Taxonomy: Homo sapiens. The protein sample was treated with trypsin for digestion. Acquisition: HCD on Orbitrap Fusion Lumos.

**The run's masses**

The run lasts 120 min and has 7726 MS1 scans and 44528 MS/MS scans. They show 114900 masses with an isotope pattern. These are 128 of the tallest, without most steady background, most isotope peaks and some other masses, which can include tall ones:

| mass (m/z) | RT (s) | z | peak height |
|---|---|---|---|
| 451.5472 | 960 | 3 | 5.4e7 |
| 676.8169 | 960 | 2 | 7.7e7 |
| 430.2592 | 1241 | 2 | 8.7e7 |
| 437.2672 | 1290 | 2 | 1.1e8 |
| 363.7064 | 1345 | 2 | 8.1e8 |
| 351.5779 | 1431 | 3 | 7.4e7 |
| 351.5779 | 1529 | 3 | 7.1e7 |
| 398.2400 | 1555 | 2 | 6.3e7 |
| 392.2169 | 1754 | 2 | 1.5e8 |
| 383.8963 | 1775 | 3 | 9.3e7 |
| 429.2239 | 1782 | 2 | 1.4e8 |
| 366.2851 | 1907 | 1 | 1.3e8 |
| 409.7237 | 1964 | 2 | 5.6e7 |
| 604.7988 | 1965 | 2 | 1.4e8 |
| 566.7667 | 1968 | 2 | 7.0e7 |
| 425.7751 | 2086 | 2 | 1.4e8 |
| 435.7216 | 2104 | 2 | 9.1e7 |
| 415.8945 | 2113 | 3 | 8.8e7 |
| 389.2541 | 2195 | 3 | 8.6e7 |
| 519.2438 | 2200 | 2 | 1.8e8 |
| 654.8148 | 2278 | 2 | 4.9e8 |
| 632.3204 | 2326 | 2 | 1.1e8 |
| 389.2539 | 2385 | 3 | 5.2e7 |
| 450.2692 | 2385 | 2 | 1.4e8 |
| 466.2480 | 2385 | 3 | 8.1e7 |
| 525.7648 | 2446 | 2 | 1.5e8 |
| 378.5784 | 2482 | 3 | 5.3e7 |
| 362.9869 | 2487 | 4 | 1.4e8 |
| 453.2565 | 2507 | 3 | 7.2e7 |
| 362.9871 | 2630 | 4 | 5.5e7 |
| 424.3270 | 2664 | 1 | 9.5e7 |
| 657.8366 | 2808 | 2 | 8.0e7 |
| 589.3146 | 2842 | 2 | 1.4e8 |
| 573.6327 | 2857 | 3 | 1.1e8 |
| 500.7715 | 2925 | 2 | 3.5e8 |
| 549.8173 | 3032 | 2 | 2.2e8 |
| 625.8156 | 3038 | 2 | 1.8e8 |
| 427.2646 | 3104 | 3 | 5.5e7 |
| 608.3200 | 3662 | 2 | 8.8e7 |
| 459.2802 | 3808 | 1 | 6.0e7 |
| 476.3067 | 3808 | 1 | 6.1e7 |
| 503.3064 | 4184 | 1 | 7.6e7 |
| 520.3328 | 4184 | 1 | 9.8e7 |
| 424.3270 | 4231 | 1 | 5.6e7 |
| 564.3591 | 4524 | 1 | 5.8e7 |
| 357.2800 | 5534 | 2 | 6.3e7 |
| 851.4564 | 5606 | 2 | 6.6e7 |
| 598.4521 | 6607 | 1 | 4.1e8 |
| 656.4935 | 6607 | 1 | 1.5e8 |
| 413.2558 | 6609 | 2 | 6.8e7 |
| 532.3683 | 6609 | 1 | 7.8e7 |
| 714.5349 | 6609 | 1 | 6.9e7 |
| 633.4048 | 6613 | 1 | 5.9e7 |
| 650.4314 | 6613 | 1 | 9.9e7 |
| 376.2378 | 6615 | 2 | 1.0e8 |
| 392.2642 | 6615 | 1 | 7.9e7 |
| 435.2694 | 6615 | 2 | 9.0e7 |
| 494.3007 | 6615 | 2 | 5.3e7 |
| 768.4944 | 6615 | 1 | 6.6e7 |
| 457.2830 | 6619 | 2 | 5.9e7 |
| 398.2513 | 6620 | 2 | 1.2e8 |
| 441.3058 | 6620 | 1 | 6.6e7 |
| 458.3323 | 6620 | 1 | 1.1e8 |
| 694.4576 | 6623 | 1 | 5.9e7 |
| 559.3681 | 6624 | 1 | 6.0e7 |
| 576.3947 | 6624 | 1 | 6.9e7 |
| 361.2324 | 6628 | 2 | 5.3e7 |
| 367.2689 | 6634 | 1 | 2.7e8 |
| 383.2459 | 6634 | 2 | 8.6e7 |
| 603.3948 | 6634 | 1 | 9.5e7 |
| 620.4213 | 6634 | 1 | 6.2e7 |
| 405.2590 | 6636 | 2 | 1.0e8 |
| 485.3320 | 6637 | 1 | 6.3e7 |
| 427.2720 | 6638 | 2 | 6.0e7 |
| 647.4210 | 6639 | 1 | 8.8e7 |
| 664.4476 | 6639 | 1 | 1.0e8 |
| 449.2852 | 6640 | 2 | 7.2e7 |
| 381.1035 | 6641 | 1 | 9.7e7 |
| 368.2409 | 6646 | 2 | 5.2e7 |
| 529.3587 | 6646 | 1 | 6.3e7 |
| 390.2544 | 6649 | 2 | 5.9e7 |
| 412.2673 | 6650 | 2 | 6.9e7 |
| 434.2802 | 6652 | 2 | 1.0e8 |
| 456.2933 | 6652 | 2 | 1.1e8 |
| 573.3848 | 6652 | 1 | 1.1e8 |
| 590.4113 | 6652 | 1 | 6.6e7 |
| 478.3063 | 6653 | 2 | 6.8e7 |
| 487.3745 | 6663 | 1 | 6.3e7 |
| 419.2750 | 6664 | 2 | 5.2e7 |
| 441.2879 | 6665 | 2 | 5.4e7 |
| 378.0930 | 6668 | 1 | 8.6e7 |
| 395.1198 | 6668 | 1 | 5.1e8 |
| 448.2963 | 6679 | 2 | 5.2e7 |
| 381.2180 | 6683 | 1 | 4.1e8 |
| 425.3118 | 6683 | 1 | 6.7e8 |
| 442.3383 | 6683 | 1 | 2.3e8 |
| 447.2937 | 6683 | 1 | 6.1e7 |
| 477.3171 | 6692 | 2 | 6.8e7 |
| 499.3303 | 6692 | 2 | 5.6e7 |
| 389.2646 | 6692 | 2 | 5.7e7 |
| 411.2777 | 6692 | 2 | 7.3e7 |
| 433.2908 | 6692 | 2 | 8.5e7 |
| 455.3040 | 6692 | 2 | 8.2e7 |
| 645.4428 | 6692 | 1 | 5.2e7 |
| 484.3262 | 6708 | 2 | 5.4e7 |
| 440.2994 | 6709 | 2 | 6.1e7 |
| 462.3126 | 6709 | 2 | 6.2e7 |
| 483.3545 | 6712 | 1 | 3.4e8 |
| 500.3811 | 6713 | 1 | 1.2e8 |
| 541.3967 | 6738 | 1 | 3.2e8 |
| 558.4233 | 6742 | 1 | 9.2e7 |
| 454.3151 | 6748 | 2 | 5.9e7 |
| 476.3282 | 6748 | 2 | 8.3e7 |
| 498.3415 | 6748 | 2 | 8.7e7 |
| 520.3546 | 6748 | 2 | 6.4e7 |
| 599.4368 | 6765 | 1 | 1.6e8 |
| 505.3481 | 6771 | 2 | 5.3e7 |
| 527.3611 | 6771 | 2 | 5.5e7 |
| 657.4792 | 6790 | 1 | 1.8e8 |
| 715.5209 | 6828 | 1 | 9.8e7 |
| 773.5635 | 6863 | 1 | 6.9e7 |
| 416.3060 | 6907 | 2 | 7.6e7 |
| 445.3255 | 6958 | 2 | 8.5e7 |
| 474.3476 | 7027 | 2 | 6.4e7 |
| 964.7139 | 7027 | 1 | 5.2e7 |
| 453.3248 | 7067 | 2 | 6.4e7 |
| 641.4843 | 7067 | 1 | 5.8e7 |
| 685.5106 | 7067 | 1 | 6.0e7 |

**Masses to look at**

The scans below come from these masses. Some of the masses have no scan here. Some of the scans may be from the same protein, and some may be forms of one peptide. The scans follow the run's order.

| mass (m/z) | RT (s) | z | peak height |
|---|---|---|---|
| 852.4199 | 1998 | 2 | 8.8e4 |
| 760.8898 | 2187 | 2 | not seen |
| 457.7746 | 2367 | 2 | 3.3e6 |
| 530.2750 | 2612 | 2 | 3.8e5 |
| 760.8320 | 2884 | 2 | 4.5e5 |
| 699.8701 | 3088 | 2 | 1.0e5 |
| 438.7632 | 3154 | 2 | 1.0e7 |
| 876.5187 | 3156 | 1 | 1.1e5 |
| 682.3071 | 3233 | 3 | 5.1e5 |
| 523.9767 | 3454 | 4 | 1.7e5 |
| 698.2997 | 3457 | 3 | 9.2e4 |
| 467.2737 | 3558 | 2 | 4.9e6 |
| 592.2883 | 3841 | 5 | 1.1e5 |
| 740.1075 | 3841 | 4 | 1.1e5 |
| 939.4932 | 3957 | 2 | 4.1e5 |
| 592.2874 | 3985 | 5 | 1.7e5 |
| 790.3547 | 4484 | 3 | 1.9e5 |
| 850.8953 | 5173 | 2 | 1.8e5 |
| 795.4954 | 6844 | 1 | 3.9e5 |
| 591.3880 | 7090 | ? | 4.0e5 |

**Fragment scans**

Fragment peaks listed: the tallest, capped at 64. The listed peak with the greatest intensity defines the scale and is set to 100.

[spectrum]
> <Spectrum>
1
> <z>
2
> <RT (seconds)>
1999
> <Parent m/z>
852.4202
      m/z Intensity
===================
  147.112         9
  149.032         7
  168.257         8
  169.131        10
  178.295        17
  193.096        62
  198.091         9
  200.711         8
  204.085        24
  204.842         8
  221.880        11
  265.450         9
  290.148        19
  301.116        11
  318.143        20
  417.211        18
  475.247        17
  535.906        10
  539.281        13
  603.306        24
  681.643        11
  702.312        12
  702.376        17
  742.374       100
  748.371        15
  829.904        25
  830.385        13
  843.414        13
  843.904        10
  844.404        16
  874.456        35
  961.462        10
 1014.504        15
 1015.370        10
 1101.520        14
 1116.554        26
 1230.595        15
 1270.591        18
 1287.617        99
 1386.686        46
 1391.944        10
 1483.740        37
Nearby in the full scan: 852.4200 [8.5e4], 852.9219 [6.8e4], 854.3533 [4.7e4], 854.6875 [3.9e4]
Matches:
- (cam)-YPVGNNQTAVQDNVK - 75%
Assigned peaks: 742.374 is y14^2 | 1287.617 is y12 | 193.096 is a1 | 1386.686 is y13 | 1483.740 is y14 | 874.456 is y8 | 1116.554 is y10 | 603.306 is y5 | 318.143 is b2 | 290.148 is a2 | 1270.591 is y12-NH3 | 417.211 is b3 | 702.376 is y6 | 475.247 is y4 | 844.404 is parent-NH3^2 isotope | 1230.595 is y11 | 1101.520 is b10 | 843.414 is parent-H2O^2 | 702.312 is b6 | 843.904 is parent-NH3^2 | 147.112 is y1

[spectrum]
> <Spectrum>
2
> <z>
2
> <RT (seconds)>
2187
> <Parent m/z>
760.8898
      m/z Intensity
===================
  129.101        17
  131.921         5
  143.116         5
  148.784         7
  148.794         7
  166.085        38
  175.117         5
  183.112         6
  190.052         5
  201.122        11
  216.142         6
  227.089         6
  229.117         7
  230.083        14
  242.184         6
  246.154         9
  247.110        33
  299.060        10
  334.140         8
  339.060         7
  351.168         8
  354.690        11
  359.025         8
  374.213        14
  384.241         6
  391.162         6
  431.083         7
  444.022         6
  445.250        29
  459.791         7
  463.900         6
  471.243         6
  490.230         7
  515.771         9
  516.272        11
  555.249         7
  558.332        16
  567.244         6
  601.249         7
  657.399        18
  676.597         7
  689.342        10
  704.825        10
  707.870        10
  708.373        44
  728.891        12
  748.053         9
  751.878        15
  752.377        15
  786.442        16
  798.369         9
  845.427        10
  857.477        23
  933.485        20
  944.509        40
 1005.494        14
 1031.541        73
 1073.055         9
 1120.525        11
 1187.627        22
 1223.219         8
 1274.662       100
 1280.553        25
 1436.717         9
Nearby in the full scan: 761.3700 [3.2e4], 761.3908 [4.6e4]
Matches:
- VM(ox)SK(fo)SSAEVIAQAR - 90%
Assigned peaks: 1274.662 is y12 | 1031.541 is y10 | 944.509 is y9 | 247.110 is b2 | 445.250 is y4 | 857.477 is y8 | 1187.627 is y11 | 657.399 is y6 | 558.332 is y5 | 786.442 is y7 | 752.377 is parent-NH3^2 | 751.878 is parent-H2O^2 | 374.213 is y3 | 728.891 is parent-CH4SO^2 | 516.272 is y10^2 | 201.122 is EV-CO internal | 246.154 is y2 | 334.140 is b3 | 490.230 is b4 | 229.117 is EV internal | 183.112 is b2-CH4SO | 391.162 is M(ox)SK(fo) internal | 175.117 is y1

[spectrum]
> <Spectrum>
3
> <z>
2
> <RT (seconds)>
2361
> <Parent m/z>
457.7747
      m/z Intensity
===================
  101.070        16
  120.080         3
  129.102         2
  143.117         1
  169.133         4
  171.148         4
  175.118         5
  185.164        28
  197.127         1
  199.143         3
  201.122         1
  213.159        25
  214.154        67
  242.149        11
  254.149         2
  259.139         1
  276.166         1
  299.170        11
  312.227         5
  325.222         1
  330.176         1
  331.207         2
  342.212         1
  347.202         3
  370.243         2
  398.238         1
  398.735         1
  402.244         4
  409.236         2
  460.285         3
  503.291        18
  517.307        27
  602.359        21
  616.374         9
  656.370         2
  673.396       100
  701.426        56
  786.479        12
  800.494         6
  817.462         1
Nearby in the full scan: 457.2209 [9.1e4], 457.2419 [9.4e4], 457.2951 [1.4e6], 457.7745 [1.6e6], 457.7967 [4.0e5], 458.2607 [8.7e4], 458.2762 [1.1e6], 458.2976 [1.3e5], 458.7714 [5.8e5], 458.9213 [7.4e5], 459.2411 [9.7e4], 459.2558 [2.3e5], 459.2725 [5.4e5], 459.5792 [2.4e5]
Matches:
- (cam)-ALGVGLATR - 85%
Assigned peaks: 673.396 is y7 | 214.154 is a2 | 517.307 is y5 | 101.070 is a1 | 786.479 is y8 | 242.149 is b2 | 299.170 is b3 | 616.374 is y6 | 175.118 is y1 | 347.202 is y3 | 460.285 is y4 | 370.243 is a4 | 656.370 is y7-NH3 | 330.176 is y3-NH3 | 398.238 is b4 | 276.166 is y2 | 259.139 is y2-NH3

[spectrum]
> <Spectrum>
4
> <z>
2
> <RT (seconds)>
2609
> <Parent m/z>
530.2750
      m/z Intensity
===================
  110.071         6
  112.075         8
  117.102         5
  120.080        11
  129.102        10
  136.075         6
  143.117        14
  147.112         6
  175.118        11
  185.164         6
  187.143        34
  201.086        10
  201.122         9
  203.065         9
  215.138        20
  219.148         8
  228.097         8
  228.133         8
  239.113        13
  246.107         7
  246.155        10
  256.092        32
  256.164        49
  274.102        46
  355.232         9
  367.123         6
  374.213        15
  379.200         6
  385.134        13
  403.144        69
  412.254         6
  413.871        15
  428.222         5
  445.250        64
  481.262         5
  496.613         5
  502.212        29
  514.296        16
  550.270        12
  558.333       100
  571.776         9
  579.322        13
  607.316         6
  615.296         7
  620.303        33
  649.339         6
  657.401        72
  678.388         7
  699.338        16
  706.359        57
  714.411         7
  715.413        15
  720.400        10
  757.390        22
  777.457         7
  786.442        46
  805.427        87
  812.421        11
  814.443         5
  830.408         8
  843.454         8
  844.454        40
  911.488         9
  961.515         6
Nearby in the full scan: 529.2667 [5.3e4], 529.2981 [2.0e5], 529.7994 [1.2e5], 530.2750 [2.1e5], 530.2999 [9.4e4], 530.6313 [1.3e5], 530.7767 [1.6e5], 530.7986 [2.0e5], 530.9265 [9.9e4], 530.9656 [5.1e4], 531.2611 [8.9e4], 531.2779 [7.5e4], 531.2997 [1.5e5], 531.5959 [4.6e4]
Against scan 2, the neutral mass is about 461.23 Da lighter. Shared peaks include scan 2's y1, y2, y3, y4, y5, y6 and y7.
Matches:
- (fo)-SSAEVIAQAR - 80%
Assigned peaks: 558.333 is y5 | 657.401 is y6 | 403.144 is b4 | 445.250 is y4 | 786.442 is y7 | 274.102 is b3 | 256.092 is b3-H2O | 502.212 is b5 | 374.213 is y3 | 385.134 is b4-H2O | 175.118 is y1 | 201.086 is AE internal | 246.155 is y2 | 203.065 is b2 | 615.296 is b6 | 246.107 is a3 | 412.254 is VIAQ internal | 428.222 is y4-NH3

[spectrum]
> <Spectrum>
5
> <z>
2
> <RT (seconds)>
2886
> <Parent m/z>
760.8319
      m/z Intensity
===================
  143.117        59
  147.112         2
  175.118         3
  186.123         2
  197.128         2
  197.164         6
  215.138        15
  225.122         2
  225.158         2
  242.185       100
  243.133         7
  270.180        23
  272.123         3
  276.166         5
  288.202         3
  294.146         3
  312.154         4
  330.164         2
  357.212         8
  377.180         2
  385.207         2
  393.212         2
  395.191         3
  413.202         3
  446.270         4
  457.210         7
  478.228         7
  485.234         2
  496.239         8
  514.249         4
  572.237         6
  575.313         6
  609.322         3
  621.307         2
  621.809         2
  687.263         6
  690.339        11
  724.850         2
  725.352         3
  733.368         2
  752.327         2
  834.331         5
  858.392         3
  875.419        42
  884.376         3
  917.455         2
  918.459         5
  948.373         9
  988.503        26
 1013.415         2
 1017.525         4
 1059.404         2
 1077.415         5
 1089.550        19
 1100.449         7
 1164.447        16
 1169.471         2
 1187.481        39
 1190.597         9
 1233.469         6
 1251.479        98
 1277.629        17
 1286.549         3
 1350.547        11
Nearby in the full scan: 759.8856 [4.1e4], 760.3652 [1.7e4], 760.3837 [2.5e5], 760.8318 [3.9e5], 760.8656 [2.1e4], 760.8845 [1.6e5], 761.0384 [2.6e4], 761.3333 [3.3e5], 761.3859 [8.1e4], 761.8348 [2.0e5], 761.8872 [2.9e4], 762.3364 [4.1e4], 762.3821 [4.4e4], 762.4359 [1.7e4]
Matches:
- (cam)-LVSSENFDDYM(ox)K - 85%
Assigned peaks: 242.185 is a2 | 1251.479 is y10 | 143.117 is a1 | 1187.481 is y10-CH4SO | 270.180 is b2 | 1164.447 is y9 | 1350.547 is y11 | 948.373 is y7 | 357.212 is b3 | 1100.449 is y9-CH4SO | 457.210 is y3 | 1233.469 is y10-H2O | 687.263 is y5 | 572.237 is y4 | 1077.415 is y8 | 834.331 is y6 | 1286.549 is y11-CH4SO | 294.146 is y2 | 884.376 is y7-CH4SO | 1059.404 is y8-H2O | 147.112 is y1 | 1013.415 is y8-CH4SO | 393.212 is y3-CH4SO

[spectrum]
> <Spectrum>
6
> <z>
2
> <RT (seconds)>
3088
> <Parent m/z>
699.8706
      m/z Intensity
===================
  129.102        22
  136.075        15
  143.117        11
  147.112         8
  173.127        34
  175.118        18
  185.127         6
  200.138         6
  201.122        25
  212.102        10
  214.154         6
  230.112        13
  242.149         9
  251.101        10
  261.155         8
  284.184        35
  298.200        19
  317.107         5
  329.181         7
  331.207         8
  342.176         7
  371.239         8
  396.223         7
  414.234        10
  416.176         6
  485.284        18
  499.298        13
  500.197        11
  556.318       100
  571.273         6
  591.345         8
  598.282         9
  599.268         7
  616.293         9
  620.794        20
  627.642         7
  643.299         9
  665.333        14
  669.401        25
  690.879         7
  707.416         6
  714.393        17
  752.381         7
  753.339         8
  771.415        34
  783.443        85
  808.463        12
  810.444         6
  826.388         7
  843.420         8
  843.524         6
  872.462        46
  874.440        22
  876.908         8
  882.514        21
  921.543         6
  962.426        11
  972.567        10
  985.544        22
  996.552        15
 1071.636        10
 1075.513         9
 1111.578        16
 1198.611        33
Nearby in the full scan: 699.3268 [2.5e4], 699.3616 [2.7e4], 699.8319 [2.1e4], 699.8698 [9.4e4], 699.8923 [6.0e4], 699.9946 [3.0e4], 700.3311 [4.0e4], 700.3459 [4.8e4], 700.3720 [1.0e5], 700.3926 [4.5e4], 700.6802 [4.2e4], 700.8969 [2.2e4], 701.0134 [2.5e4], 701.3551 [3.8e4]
Matches:
- SLSDNVNLPQGVR - 99%
Assigned peaks: 556.318 is y5 | 783.443 is y7 | 173.127 is a2 | 1198.611 is y11 | 669.401 is y6 | 201.122 is b2 | 882.514 is y8 | 175.118 is y1 | 1111.578 is y10 | 996.552 is y9 | 500.197 is b5-NH3 | 616.293 is b6 | 598.282 is b6-H2O | 843.420 is b8 | 331.207 is y3 | 599.268 is b6-NH3 | 396.223 is LPQG internal | 826.388 is b8-NH3 | 416.176 is SDNV internal | 317.107 is SDN internal
Likely interfering peptide: LATQLTGPVM(ox)PVR, charge 2, m/z 699.89; its peaks: 185.127 is b2 | 371.239 is y3 | 414.234 is b4 | 714.393 is y6 | 771.415 is y7 | 872.462 is y8 | 985.544 is y9

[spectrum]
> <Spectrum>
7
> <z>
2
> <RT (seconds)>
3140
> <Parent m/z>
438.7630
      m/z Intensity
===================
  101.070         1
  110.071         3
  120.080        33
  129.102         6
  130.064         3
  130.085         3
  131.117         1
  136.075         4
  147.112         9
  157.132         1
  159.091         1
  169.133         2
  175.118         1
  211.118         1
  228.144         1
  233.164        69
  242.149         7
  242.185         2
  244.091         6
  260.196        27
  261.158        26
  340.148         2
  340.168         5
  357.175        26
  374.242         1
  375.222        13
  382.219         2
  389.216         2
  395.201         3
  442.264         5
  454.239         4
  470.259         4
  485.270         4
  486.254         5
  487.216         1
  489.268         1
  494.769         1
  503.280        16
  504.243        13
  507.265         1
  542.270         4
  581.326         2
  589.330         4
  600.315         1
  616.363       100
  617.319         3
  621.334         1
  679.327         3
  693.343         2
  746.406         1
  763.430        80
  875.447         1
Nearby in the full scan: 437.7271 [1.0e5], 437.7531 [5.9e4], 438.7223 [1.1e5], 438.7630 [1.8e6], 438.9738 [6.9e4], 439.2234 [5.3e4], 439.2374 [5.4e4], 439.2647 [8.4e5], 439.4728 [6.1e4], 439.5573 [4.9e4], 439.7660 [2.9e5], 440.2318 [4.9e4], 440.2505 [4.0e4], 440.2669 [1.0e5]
Matches:
- IFLQDIK - 99%
Assigned peaks: 616.363 is y5 | 763.430 is y6 | 233.164 is a2 | 120.080 is immonium F | 260.196 is y2 | 261.158 is b2 | 357.175 is LQD internal | 503.280 is y4 | 375.222 is y3 | 504.243 is FLQD internal | 147.112 is y1 | 242.149 is LQ internal | 129.102 is y1-H2O | 244.091 is QD internal | 486.254 is y4-NH3 | 485.270 is b4-NH3 | 470.259 is LQDI internal | 130.085 is y1-NH3 | 389.216 is FLQ internal | 242.185 is y2-H2O | 382.219 is y6^2 | 374.242 is b3 | 746.406 is y6-NH3 | 101.070 is immonium Q

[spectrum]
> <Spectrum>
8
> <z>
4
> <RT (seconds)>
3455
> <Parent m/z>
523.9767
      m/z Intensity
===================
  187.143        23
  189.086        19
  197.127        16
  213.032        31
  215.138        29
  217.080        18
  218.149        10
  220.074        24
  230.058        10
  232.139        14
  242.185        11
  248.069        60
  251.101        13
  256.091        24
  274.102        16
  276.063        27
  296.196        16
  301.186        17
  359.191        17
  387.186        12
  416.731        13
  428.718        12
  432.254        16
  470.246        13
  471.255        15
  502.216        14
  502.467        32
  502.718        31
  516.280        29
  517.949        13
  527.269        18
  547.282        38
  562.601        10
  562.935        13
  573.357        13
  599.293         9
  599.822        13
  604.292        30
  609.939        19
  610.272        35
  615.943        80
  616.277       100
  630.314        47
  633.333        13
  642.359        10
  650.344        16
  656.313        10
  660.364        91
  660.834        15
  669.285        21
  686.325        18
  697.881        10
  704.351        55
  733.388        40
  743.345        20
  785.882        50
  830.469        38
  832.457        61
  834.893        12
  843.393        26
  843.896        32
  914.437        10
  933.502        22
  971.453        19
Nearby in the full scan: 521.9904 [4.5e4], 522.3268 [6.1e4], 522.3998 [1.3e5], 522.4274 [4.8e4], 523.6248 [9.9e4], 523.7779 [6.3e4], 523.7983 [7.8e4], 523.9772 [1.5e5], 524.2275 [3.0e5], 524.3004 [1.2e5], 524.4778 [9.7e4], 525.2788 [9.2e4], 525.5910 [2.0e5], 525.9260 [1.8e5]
Matches:
- SC(cam)C(cam)DYSLHVDISEWH(cam)K - 60%
- SC(cam)C(cam)DYSLHVDISE(cam)WHK - 10%
Assigned peaks for the leading candidate: 616.277 is y14^3 isotope | 615.943 is y14^3 | 248.069 is b2 | 704.351 is y11^2 | 785.882 is y12^2 | 843.896 is y13^2 isotope | 502.467 is y15^4 isotope | 502.718 is y15^4 2nd isotope | 604.292 is y9^2 | 843.393 is y13^2 | 220.074 is a2 | 669.285 is y15^3 | 743.345 is y5 | 971.453 is y7 | 527.269 is y3 | 660.834 is y10^2 | 502.216 is y15^4 | 562.935 is y13^3 isotope | 428.718 is y6^2 | 562.601 is y13^3 | 656.313 is y4 | 230.058 is b2-H2O

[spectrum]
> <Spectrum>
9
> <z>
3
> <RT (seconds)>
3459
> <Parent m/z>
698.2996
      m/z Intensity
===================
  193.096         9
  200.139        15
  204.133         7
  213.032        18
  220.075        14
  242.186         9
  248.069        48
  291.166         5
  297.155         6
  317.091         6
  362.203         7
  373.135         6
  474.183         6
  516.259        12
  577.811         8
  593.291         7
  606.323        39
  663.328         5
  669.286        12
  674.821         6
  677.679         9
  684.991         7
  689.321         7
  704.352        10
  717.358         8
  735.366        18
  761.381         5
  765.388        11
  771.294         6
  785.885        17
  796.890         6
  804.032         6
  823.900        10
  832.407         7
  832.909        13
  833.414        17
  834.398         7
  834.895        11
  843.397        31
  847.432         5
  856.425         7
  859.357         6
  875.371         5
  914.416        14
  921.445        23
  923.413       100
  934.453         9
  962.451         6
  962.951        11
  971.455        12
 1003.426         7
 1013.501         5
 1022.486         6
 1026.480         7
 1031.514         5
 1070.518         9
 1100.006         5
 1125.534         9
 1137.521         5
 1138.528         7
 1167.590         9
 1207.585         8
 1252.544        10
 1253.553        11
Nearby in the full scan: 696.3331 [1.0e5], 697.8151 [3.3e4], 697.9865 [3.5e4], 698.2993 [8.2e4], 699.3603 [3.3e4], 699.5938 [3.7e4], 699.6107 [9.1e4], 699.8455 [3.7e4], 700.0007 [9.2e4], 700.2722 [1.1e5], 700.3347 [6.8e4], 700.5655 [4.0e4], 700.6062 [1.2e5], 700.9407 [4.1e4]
Matches:
- SC(cam)C(cam)DYSLHVDISEWH(cam)K - 50%
- SC(cam)C(cam)DYSLHVDISE(cam)WHK - 15%
- SC(cam)C(cam)DYSLHVDISEWHK(cam) - 5%
Assigned peaks for the leading candidate: 923.413 is y14^2 | 248.069 is b2 | 843.397 is y13^2 | 785.885 is y12^2 | 914.416 is y14-H2O^2 | 220.075 is a2 | 971.455 is y7 | 669.286 is y15^3 | 834.895 is y13-H2O^2 isotope | 704.352 is y11^2 | 1070.518 is y8 | 1207.585 is y9 | 834.398 is y13-H2O^2 | 856.425 is y6 | 1003.426 is y15^2

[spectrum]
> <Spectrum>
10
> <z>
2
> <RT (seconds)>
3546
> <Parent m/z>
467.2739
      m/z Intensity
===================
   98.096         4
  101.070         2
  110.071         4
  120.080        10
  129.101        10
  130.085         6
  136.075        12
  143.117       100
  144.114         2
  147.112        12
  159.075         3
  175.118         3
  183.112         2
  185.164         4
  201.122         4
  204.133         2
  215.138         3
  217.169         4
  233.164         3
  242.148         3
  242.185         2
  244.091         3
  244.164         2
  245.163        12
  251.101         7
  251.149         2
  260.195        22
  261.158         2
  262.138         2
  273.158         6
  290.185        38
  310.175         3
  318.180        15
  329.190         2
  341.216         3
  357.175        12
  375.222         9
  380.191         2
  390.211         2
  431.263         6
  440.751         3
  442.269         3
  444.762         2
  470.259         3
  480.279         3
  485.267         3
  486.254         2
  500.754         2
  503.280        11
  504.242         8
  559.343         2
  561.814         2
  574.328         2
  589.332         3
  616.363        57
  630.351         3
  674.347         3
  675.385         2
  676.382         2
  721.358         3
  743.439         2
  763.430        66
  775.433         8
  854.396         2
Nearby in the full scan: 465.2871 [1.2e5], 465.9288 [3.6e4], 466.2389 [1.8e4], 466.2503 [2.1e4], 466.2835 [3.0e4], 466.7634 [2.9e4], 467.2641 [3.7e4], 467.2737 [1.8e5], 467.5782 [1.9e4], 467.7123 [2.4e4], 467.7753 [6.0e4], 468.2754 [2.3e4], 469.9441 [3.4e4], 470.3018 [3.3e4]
Against scan 7, this peptide measures about 57.02 Da heavier. The peaks in common include scan 7's y1, y2, y3, y4, y5 and y6. Shifted by that mass: scan 7's b2 to 318.180, b3 to 431.263.
Matches:
- (cam)-IFLQDIK - 85%
Assigned peaks: 143.117 is a1 | 763.430 is y6 | 616.363 is y5 | 290.185 is a2 | 260.195 is y2 | 318.180 is b2 | 357.175 is LQD internal | 147.112 is y1 | 503.280 is y4 | 120.080 is immonium F | 129.101 is y1-H2O | 375.222 is y3 | 504.242 is FLQD internal | 431.263 is b3 | 130.085 is y1-NH3 | 244.091 is QD internal | 674.347 is b5 | 242.148 is LQ internal | 233.164 is FL-CO internal | 470.259 is LQDI internal | 485.267 is y4-H2O | 242.185 is y2-H2O | 261.158 is FL internal | 101.070 is immonium Q | 486.254 is y4-NH3

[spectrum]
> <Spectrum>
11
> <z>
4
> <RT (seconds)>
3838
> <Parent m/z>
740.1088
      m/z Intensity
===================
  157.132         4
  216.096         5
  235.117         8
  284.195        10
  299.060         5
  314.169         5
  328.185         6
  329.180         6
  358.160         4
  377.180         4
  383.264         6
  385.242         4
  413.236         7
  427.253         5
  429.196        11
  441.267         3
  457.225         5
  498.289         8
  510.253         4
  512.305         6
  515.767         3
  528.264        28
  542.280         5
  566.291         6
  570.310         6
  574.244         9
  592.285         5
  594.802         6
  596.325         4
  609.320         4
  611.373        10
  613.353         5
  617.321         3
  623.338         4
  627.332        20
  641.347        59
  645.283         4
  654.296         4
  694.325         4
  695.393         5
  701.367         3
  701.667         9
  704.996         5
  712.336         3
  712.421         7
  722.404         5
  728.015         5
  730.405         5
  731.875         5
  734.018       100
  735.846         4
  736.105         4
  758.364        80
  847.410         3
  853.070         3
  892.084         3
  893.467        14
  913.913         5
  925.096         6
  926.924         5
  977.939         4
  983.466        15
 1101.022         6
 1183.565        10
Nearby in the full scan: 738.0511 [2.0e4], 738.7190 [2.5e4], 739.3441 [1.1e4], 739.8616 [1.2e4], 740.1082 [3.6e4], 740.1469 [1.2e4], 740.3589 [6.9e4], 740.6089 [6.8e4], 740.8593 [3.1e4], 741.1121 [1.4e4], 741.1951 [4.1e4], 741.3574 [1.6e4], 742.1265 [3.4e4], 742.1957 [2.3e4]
Matches:
- LATDKNDPHLC(cam)DFIE(cam)THYLNEQVK - 15%
- LATDKNDPHLC(cam)D(cam)FIETHYLNEQVK - 15%
Assigned peaks for the leading candidate: 734.018 is y17^3 | 758.364 is b7 | 983.466 is y15^2 | 893.467 is y7 | 701.667 is y16^3 | 235.117 is PH internal | 925.096 is y22^3 | 566.291 is y9^2 | 913.913 is b15^2 | 730.405 is y6 | 926.924 is y14^2 | 157.132 is a2 | 735.846 is parent-NH3^4 | 617.321 is y5 | 515.767 is y8^2 | 853.070 is y20^3

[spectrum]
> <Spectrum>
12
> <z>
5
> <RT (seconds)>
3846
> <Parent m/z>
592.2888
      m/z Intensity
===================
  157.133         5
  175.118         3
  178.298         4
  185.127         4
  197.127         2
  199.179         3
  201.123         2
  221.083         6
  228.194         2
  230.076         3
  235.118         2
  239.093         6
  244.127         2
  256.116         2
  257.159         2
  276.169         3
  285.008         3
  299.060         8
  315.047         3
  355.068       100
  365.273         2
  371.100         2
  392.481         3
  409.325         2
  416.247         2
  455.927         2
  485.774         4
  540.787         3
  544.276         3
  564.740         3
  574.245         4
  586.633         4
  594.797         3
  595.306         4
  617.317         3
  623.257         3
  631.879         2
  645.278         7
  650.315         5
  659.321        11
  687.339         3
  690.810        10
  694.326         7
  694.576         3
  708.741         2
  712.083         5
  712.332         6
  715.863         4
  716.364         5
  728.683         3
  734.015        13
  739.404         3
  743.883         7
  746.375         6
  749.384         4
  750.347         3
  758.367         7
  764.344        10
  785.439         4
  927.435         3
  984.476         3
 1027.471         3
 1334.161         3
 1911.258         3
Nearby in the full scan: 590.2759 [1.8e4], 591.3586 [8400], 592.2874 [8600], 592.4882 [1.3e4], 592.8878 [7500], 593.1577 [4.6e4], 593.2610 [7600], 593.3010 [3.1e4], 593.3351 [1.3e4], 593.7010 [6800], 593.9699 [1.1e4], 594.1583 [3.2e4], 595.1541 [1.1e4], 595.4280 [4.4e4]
Matches:
- LATDKNDPHLC(cam)DFIETH(cam)YLNEQVK - 35%
Assigned peaks: 734.015 is y17^3 | 659.321 is y10^2 | 764.344 is b13^2 | 690.810 is b12^2 | 758.367 is b7 | 716.364 is y11^2 isotope | 650.315 is y10-H2O^2 | 157.133 is a2 | 715.863 is y11^2 | 185.127 is b2 | 544.276 is y8^2 | 594.797 is y9^2 | 623.257 is PHLC(cam)D internal | 617.317 is y5

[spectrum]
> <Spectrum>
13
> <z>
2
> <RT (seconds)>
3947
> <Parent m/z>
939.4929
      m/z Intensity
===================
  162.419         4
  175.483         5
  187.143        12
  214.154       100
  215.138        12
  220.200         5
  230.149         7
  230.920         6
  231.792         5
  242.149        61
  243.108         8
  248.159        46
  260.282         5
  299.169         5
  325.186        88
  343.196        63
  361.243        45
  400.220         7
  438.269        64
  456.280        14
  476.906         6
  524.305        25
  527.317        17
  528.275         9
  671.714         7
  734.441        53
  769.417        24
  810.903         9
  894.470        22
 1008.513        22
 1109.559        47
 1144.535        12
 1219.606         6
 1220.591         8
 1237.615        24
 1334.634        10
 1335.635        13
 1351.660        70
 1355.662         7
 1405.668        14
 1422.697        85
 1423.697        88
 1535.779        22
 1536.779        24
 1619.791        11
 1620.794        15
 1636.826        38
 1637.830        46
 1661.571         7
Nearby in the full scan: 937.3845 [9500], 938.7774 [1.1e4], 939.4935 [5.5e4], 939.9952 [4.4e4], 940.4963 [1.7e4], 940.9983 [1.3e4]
Matches:
- (cam)-AITIANQTNC(cam)PLYITK - 70%
Assigned peaks: 214.154 is a2 | 325.186 is b3-H2O | 1423.697 is y12 isotope | 1422.697 is y12 | 1351.660 is y11 | 438.269 is b4-H2O | 343.196 is b3 | 242.149 is b2 | 734.441 is y6 | 1109.559 is y9 | 1637.830 is y14 isotope | 248.159 is y2 | 361.243 is y3 | 1636.826 is y14 | 524.305 is y4 | 1536.779 is y13 isotope | 1237.615 is y10 | 769.417 is b7 | 1535.779 is y13 | 894.470 is y7 | 1008.513 is y8 | 527.317 is b5 | 1620.794 is y14-NH3 isotope | 1405.668 is y12-NH3 | 456.280 is b4 | 1335.635 is y11-NH3 isotope | 1144.535 is b10 | 215.138 is IT internal | 187.143 is IT-CO internal | 1619.791 is y14-NH3 | 1334.634 is y11-NH3 | 1220.591 is y10-NH3 | 243.108 is NQ internal | 400.220 is TIAN internal | 230.149 is y2-H2O | 1219.606 is y10-H2O | 299.169 is IAN internal

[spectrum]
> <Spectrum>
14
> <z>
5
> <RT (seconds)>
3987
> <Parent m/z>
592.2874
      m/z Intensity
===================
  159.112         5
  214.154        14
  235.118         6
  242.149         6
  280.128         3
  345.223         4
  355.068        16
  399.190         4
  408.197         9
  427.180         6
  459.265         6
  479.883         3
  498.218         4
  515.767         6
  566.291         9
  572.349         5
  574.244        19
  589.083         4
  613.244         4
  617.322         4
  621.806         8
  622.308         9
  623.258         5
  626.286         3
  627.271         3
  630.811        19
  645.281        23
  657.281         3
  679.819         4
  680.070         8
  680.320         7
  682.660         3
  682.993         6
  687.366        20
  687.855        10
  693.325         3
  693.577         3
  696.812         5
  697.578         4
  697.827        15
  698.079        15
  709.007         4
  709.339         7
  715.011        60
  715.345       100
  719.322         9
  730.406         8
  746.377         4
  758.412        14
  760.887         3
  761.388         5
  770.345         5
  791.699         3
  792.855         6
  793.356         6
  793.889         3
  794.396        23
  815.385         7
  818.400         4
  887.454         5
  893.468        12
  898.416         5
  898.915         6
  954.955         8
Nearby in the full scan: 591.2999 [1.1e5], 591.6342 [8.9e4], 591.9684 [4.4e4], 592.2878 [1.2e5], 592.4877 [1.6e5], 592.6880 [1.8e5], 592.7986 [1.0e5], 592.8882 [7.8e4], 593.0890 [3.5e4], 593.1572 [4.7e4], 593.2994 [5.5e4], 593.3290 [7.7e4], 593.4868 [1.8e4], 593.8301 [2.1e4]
Matches:
- (cam)-LATDKNDPHLC(cam)DFIETHYLNEQVK - 70%
Assigned peaks: 715.345 is y17^3 isotope | 715.011 is y17^3 | 630.811 is y10^2 | 214.154 is a2 | 893.468 is y7 | 719.322 is b12^2 | 408.197 is b7^2 | 566.291 is y9^2 | 622.308 is y10-H2O^2 isotope | 954.955 is y15^2 | 730.406 is y6 | 621.806 is y10-H2O^2 | 815.385 is b7 | 242.149 is b2 | 793.356 is b13^2 isotope | 515.767 is y8^2 | 898.915 is y14^2 isotope | 792.855 is b13^2 | 682.993 is y16^3 isotope | 623.258 is PHLC(cam)D internal | 898.416 is y14^2 | 761.388 is y12^2 isotope | 617.322 is y5 | 818.400 is y13^2 | 399.190 is b7-H2O^2 | 760.887 is y12^2 | 479.883 is b12^3 | 682.660 is y16^3

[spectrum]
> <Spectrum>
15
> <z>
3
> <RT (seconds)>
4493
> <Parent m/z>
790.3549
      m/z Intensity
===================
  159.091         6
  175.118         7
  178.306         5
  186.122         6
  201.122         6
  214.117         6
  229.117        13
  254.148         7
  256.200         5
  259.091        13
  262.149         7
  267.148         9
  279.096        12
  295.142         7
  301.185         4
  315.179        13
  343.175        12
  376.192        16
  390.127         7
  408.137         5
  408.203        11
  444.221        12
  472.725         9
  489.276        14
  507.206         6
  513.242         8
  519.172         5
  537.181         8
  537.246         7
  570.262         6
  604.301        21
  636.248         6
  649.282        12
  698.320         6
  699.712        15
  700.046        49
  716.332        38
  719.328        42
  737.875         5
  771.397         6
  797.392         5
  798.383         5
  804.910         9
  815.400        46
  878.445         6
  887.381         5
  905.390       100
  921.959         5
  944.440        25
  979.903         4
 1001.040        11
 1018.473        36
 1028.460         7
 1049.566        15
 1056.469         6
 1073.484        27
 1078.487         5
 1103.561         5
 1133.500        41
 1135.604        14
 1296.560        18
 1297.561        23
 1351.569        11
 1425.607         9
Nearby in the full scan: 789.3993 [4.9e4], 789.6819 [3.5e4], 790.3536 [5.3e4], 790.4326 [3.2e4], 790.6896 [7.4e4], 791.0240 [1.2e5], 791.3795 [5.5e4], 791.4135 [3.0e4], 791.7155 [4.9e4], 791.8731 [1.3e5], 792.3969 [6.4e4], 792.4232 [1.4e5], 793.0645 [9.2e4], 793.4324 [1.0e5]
Matches:
- (cam)-VWTSGQVEEYDLDADDINSR - 50%
Assigned peaks: 905.390 is y8 | 815.400 is b7 | 719.328 is y6 | 1133.500 is y10 | 716.332 is b6 | 1018.473 is y9 | 1073.484 is b9 | 944.440 is b8 | 1297.561 is y11 isotope | 604.301 is y5 | 1296.560 is y11 | 376.192 is y3 | 489.276 is y4 | 229.117 is VE internal | 259.091 is EE internal | 315.179 is a2 | 444.221 is b3 | 279.096 is YD internal | 343.175 is b2 | 1351.569 is b11 | 1425.607 is y12 | 537.181 is EEYD internal | 513.242 is b4-H2O | 175.118 is y1 | 390.127 is EYD-H2O internal | 262.149 is y2 | 201.122 is VE-CO internal | 507.206 is YDLD internal | 698.320 is b6-H2O | 570.262 is b5-H2O | 159.091 is immonium W | 408.137 is EYD internal | 797.392 is b7-H2O | 887.381 is y8-H2O

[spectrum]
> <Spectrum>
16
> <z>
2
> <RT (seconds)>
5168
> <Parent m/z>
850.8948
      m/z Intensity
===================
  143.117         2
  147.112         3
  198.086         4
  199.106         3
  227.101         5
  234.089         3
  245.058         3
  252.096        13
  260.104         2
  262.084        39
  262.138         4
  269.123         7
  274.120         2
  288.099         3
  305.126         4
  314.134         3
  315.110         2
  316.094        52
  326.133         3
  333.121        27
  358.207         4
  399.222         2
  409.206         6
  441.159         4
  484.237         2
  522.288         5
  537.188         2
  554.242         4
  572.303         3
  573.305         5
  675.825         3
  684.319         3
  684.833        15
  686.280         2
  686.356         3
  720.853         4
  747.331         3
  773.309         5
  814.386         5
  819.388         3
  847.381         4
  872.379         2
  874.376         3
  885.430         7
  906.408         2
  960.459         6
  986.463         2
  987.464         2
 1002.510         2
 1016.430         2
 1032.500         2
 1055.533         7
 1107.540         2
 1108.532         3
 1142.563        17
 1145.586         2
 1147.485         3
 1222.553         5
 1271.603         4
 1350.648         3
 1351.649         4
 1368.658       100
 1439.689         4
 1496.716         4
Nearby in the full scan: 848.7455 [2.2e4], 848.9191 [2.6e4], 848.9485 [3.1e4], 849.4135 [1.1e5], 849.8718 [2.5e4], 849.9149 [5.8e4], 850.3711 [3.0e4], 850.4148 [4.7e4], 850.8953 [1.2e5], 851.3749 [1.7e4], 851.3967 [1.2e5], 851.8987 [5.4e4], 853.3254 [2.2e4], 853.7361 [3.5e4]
Matches:
- (cam)-M(ox)GAPESGLAEYLFDK - 90%
Assigned peaks: 1368.658 is y12 | 262.084 is b2 | 333.121 is b3 | 1142.563 is y10 | 684.833 is y12^2 | 1055.533 is y9 | 885.430 is y7 | 269.123 is b3-CH4SO | 409.206 is y3 | 227.101 is PE internal | 522.288 is y4 | 814.386 is y6 | 305.126 is a3 | 262.138 is y2 | 1271.603 is y11 | 1496.716 is y14 | 1439.689 is y13 | 198.086 is b2-CH4SO | 1351.649 is y12-H2O isotope | 147.112 is y1 | 1350.648 is y12-H2O | 199.106 is PE-CO internal | 675.825 is y12-H2O^2 | 234.089 is a2 | 314.134 is PES internal | 484.237 is PESGL internal | 315.110 is b3-H2O | 1016.430 is b10

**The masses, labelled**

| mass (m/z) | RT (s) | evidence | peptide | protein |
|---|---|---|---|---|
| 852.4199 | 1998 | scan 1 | (cam)-YPVGNNQTAVQDNVK (uncertain) | AQP1, if the peptide is right |
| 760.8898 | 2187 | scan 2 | VM(ox)SK(fo)SSAEVIAQAR | DPYSL2 |
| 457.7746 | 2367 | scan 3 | (cam)-ALGVGLATR | PMP2 |
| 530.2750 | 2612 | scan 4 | (fo)-SSAEVIAQAR (uncertain) | DPYSL2, if the peptide is right |
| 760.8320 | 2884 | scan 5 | (cam)-LVSSENFDDYM(ox)K | PMP2 (or a close relative) |
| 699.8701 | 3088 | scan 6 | SLSDNVNLPQGVR | DCLK2 |
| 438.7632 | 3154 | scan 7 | IFLQDIK | FTH1 |
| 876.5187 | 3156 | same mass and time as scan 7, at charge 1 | IFLQDIK | FTH1 |
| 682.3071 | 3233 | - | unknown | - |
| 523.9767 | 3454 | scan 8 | SC(cam)C(cam)DYSLHVDISEWH(cam)K (uncertain) | DPYSL2, if the peptide is right |
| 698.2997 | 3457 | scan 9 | SC(cam)C(cam)DYSLHVDISEWH(cam)K (only a guess) | DPYSL2, if the peptide is right |
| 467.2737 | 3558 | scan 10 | (cam)-IFLQDIK | FTH1 |
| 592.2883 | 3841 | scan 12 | LATDKNDPHLC(cam)DFIETH(cam)YLNEQVK (only a guess) | FTH1, if the peptide is right |
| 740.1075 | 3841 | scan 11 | LATDKNDPHLC(cam)DFIE(cam)THYLNEQVK (only a guess) | FTH1, if the peptide is right |
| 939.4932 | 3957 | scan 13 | (cam)-AITIANQTNC(cam)PLYITK (uncertain) | DPYSL2, if the peptide is right |
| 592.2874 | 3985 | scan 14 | (cam)-LATDKNDPHLC(cam)DFIETHYLNEQVK (uncertain) | FTH1, if the peptide is right |
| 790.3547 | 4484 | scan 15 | (cam)-VWTSGQVEEYDLDADDINSR (uncertain) | AQP1, if the peptide is right |
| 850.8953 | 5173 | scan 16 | (cam)-M(ox)GAPESGLAEYLFDK | FTH1 |
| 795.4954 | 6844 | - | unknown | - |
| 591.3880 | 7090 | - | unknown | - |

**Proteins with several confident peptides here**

- Scans 3 and 5: 2 peptides of Myelin P2 protein (PMP2, P02689). These scans cover residues 11-31 of its 132 residues. 1 of the peptides could also come from a close relative.
- Scans 7, 10 and 16: 2 peptides of Ferritin heavy chain (FTH1, P02794). These scans cover residues 81-87 and 159-173 of its 183 residues. Scans 11, 12 and 14 may belong here too.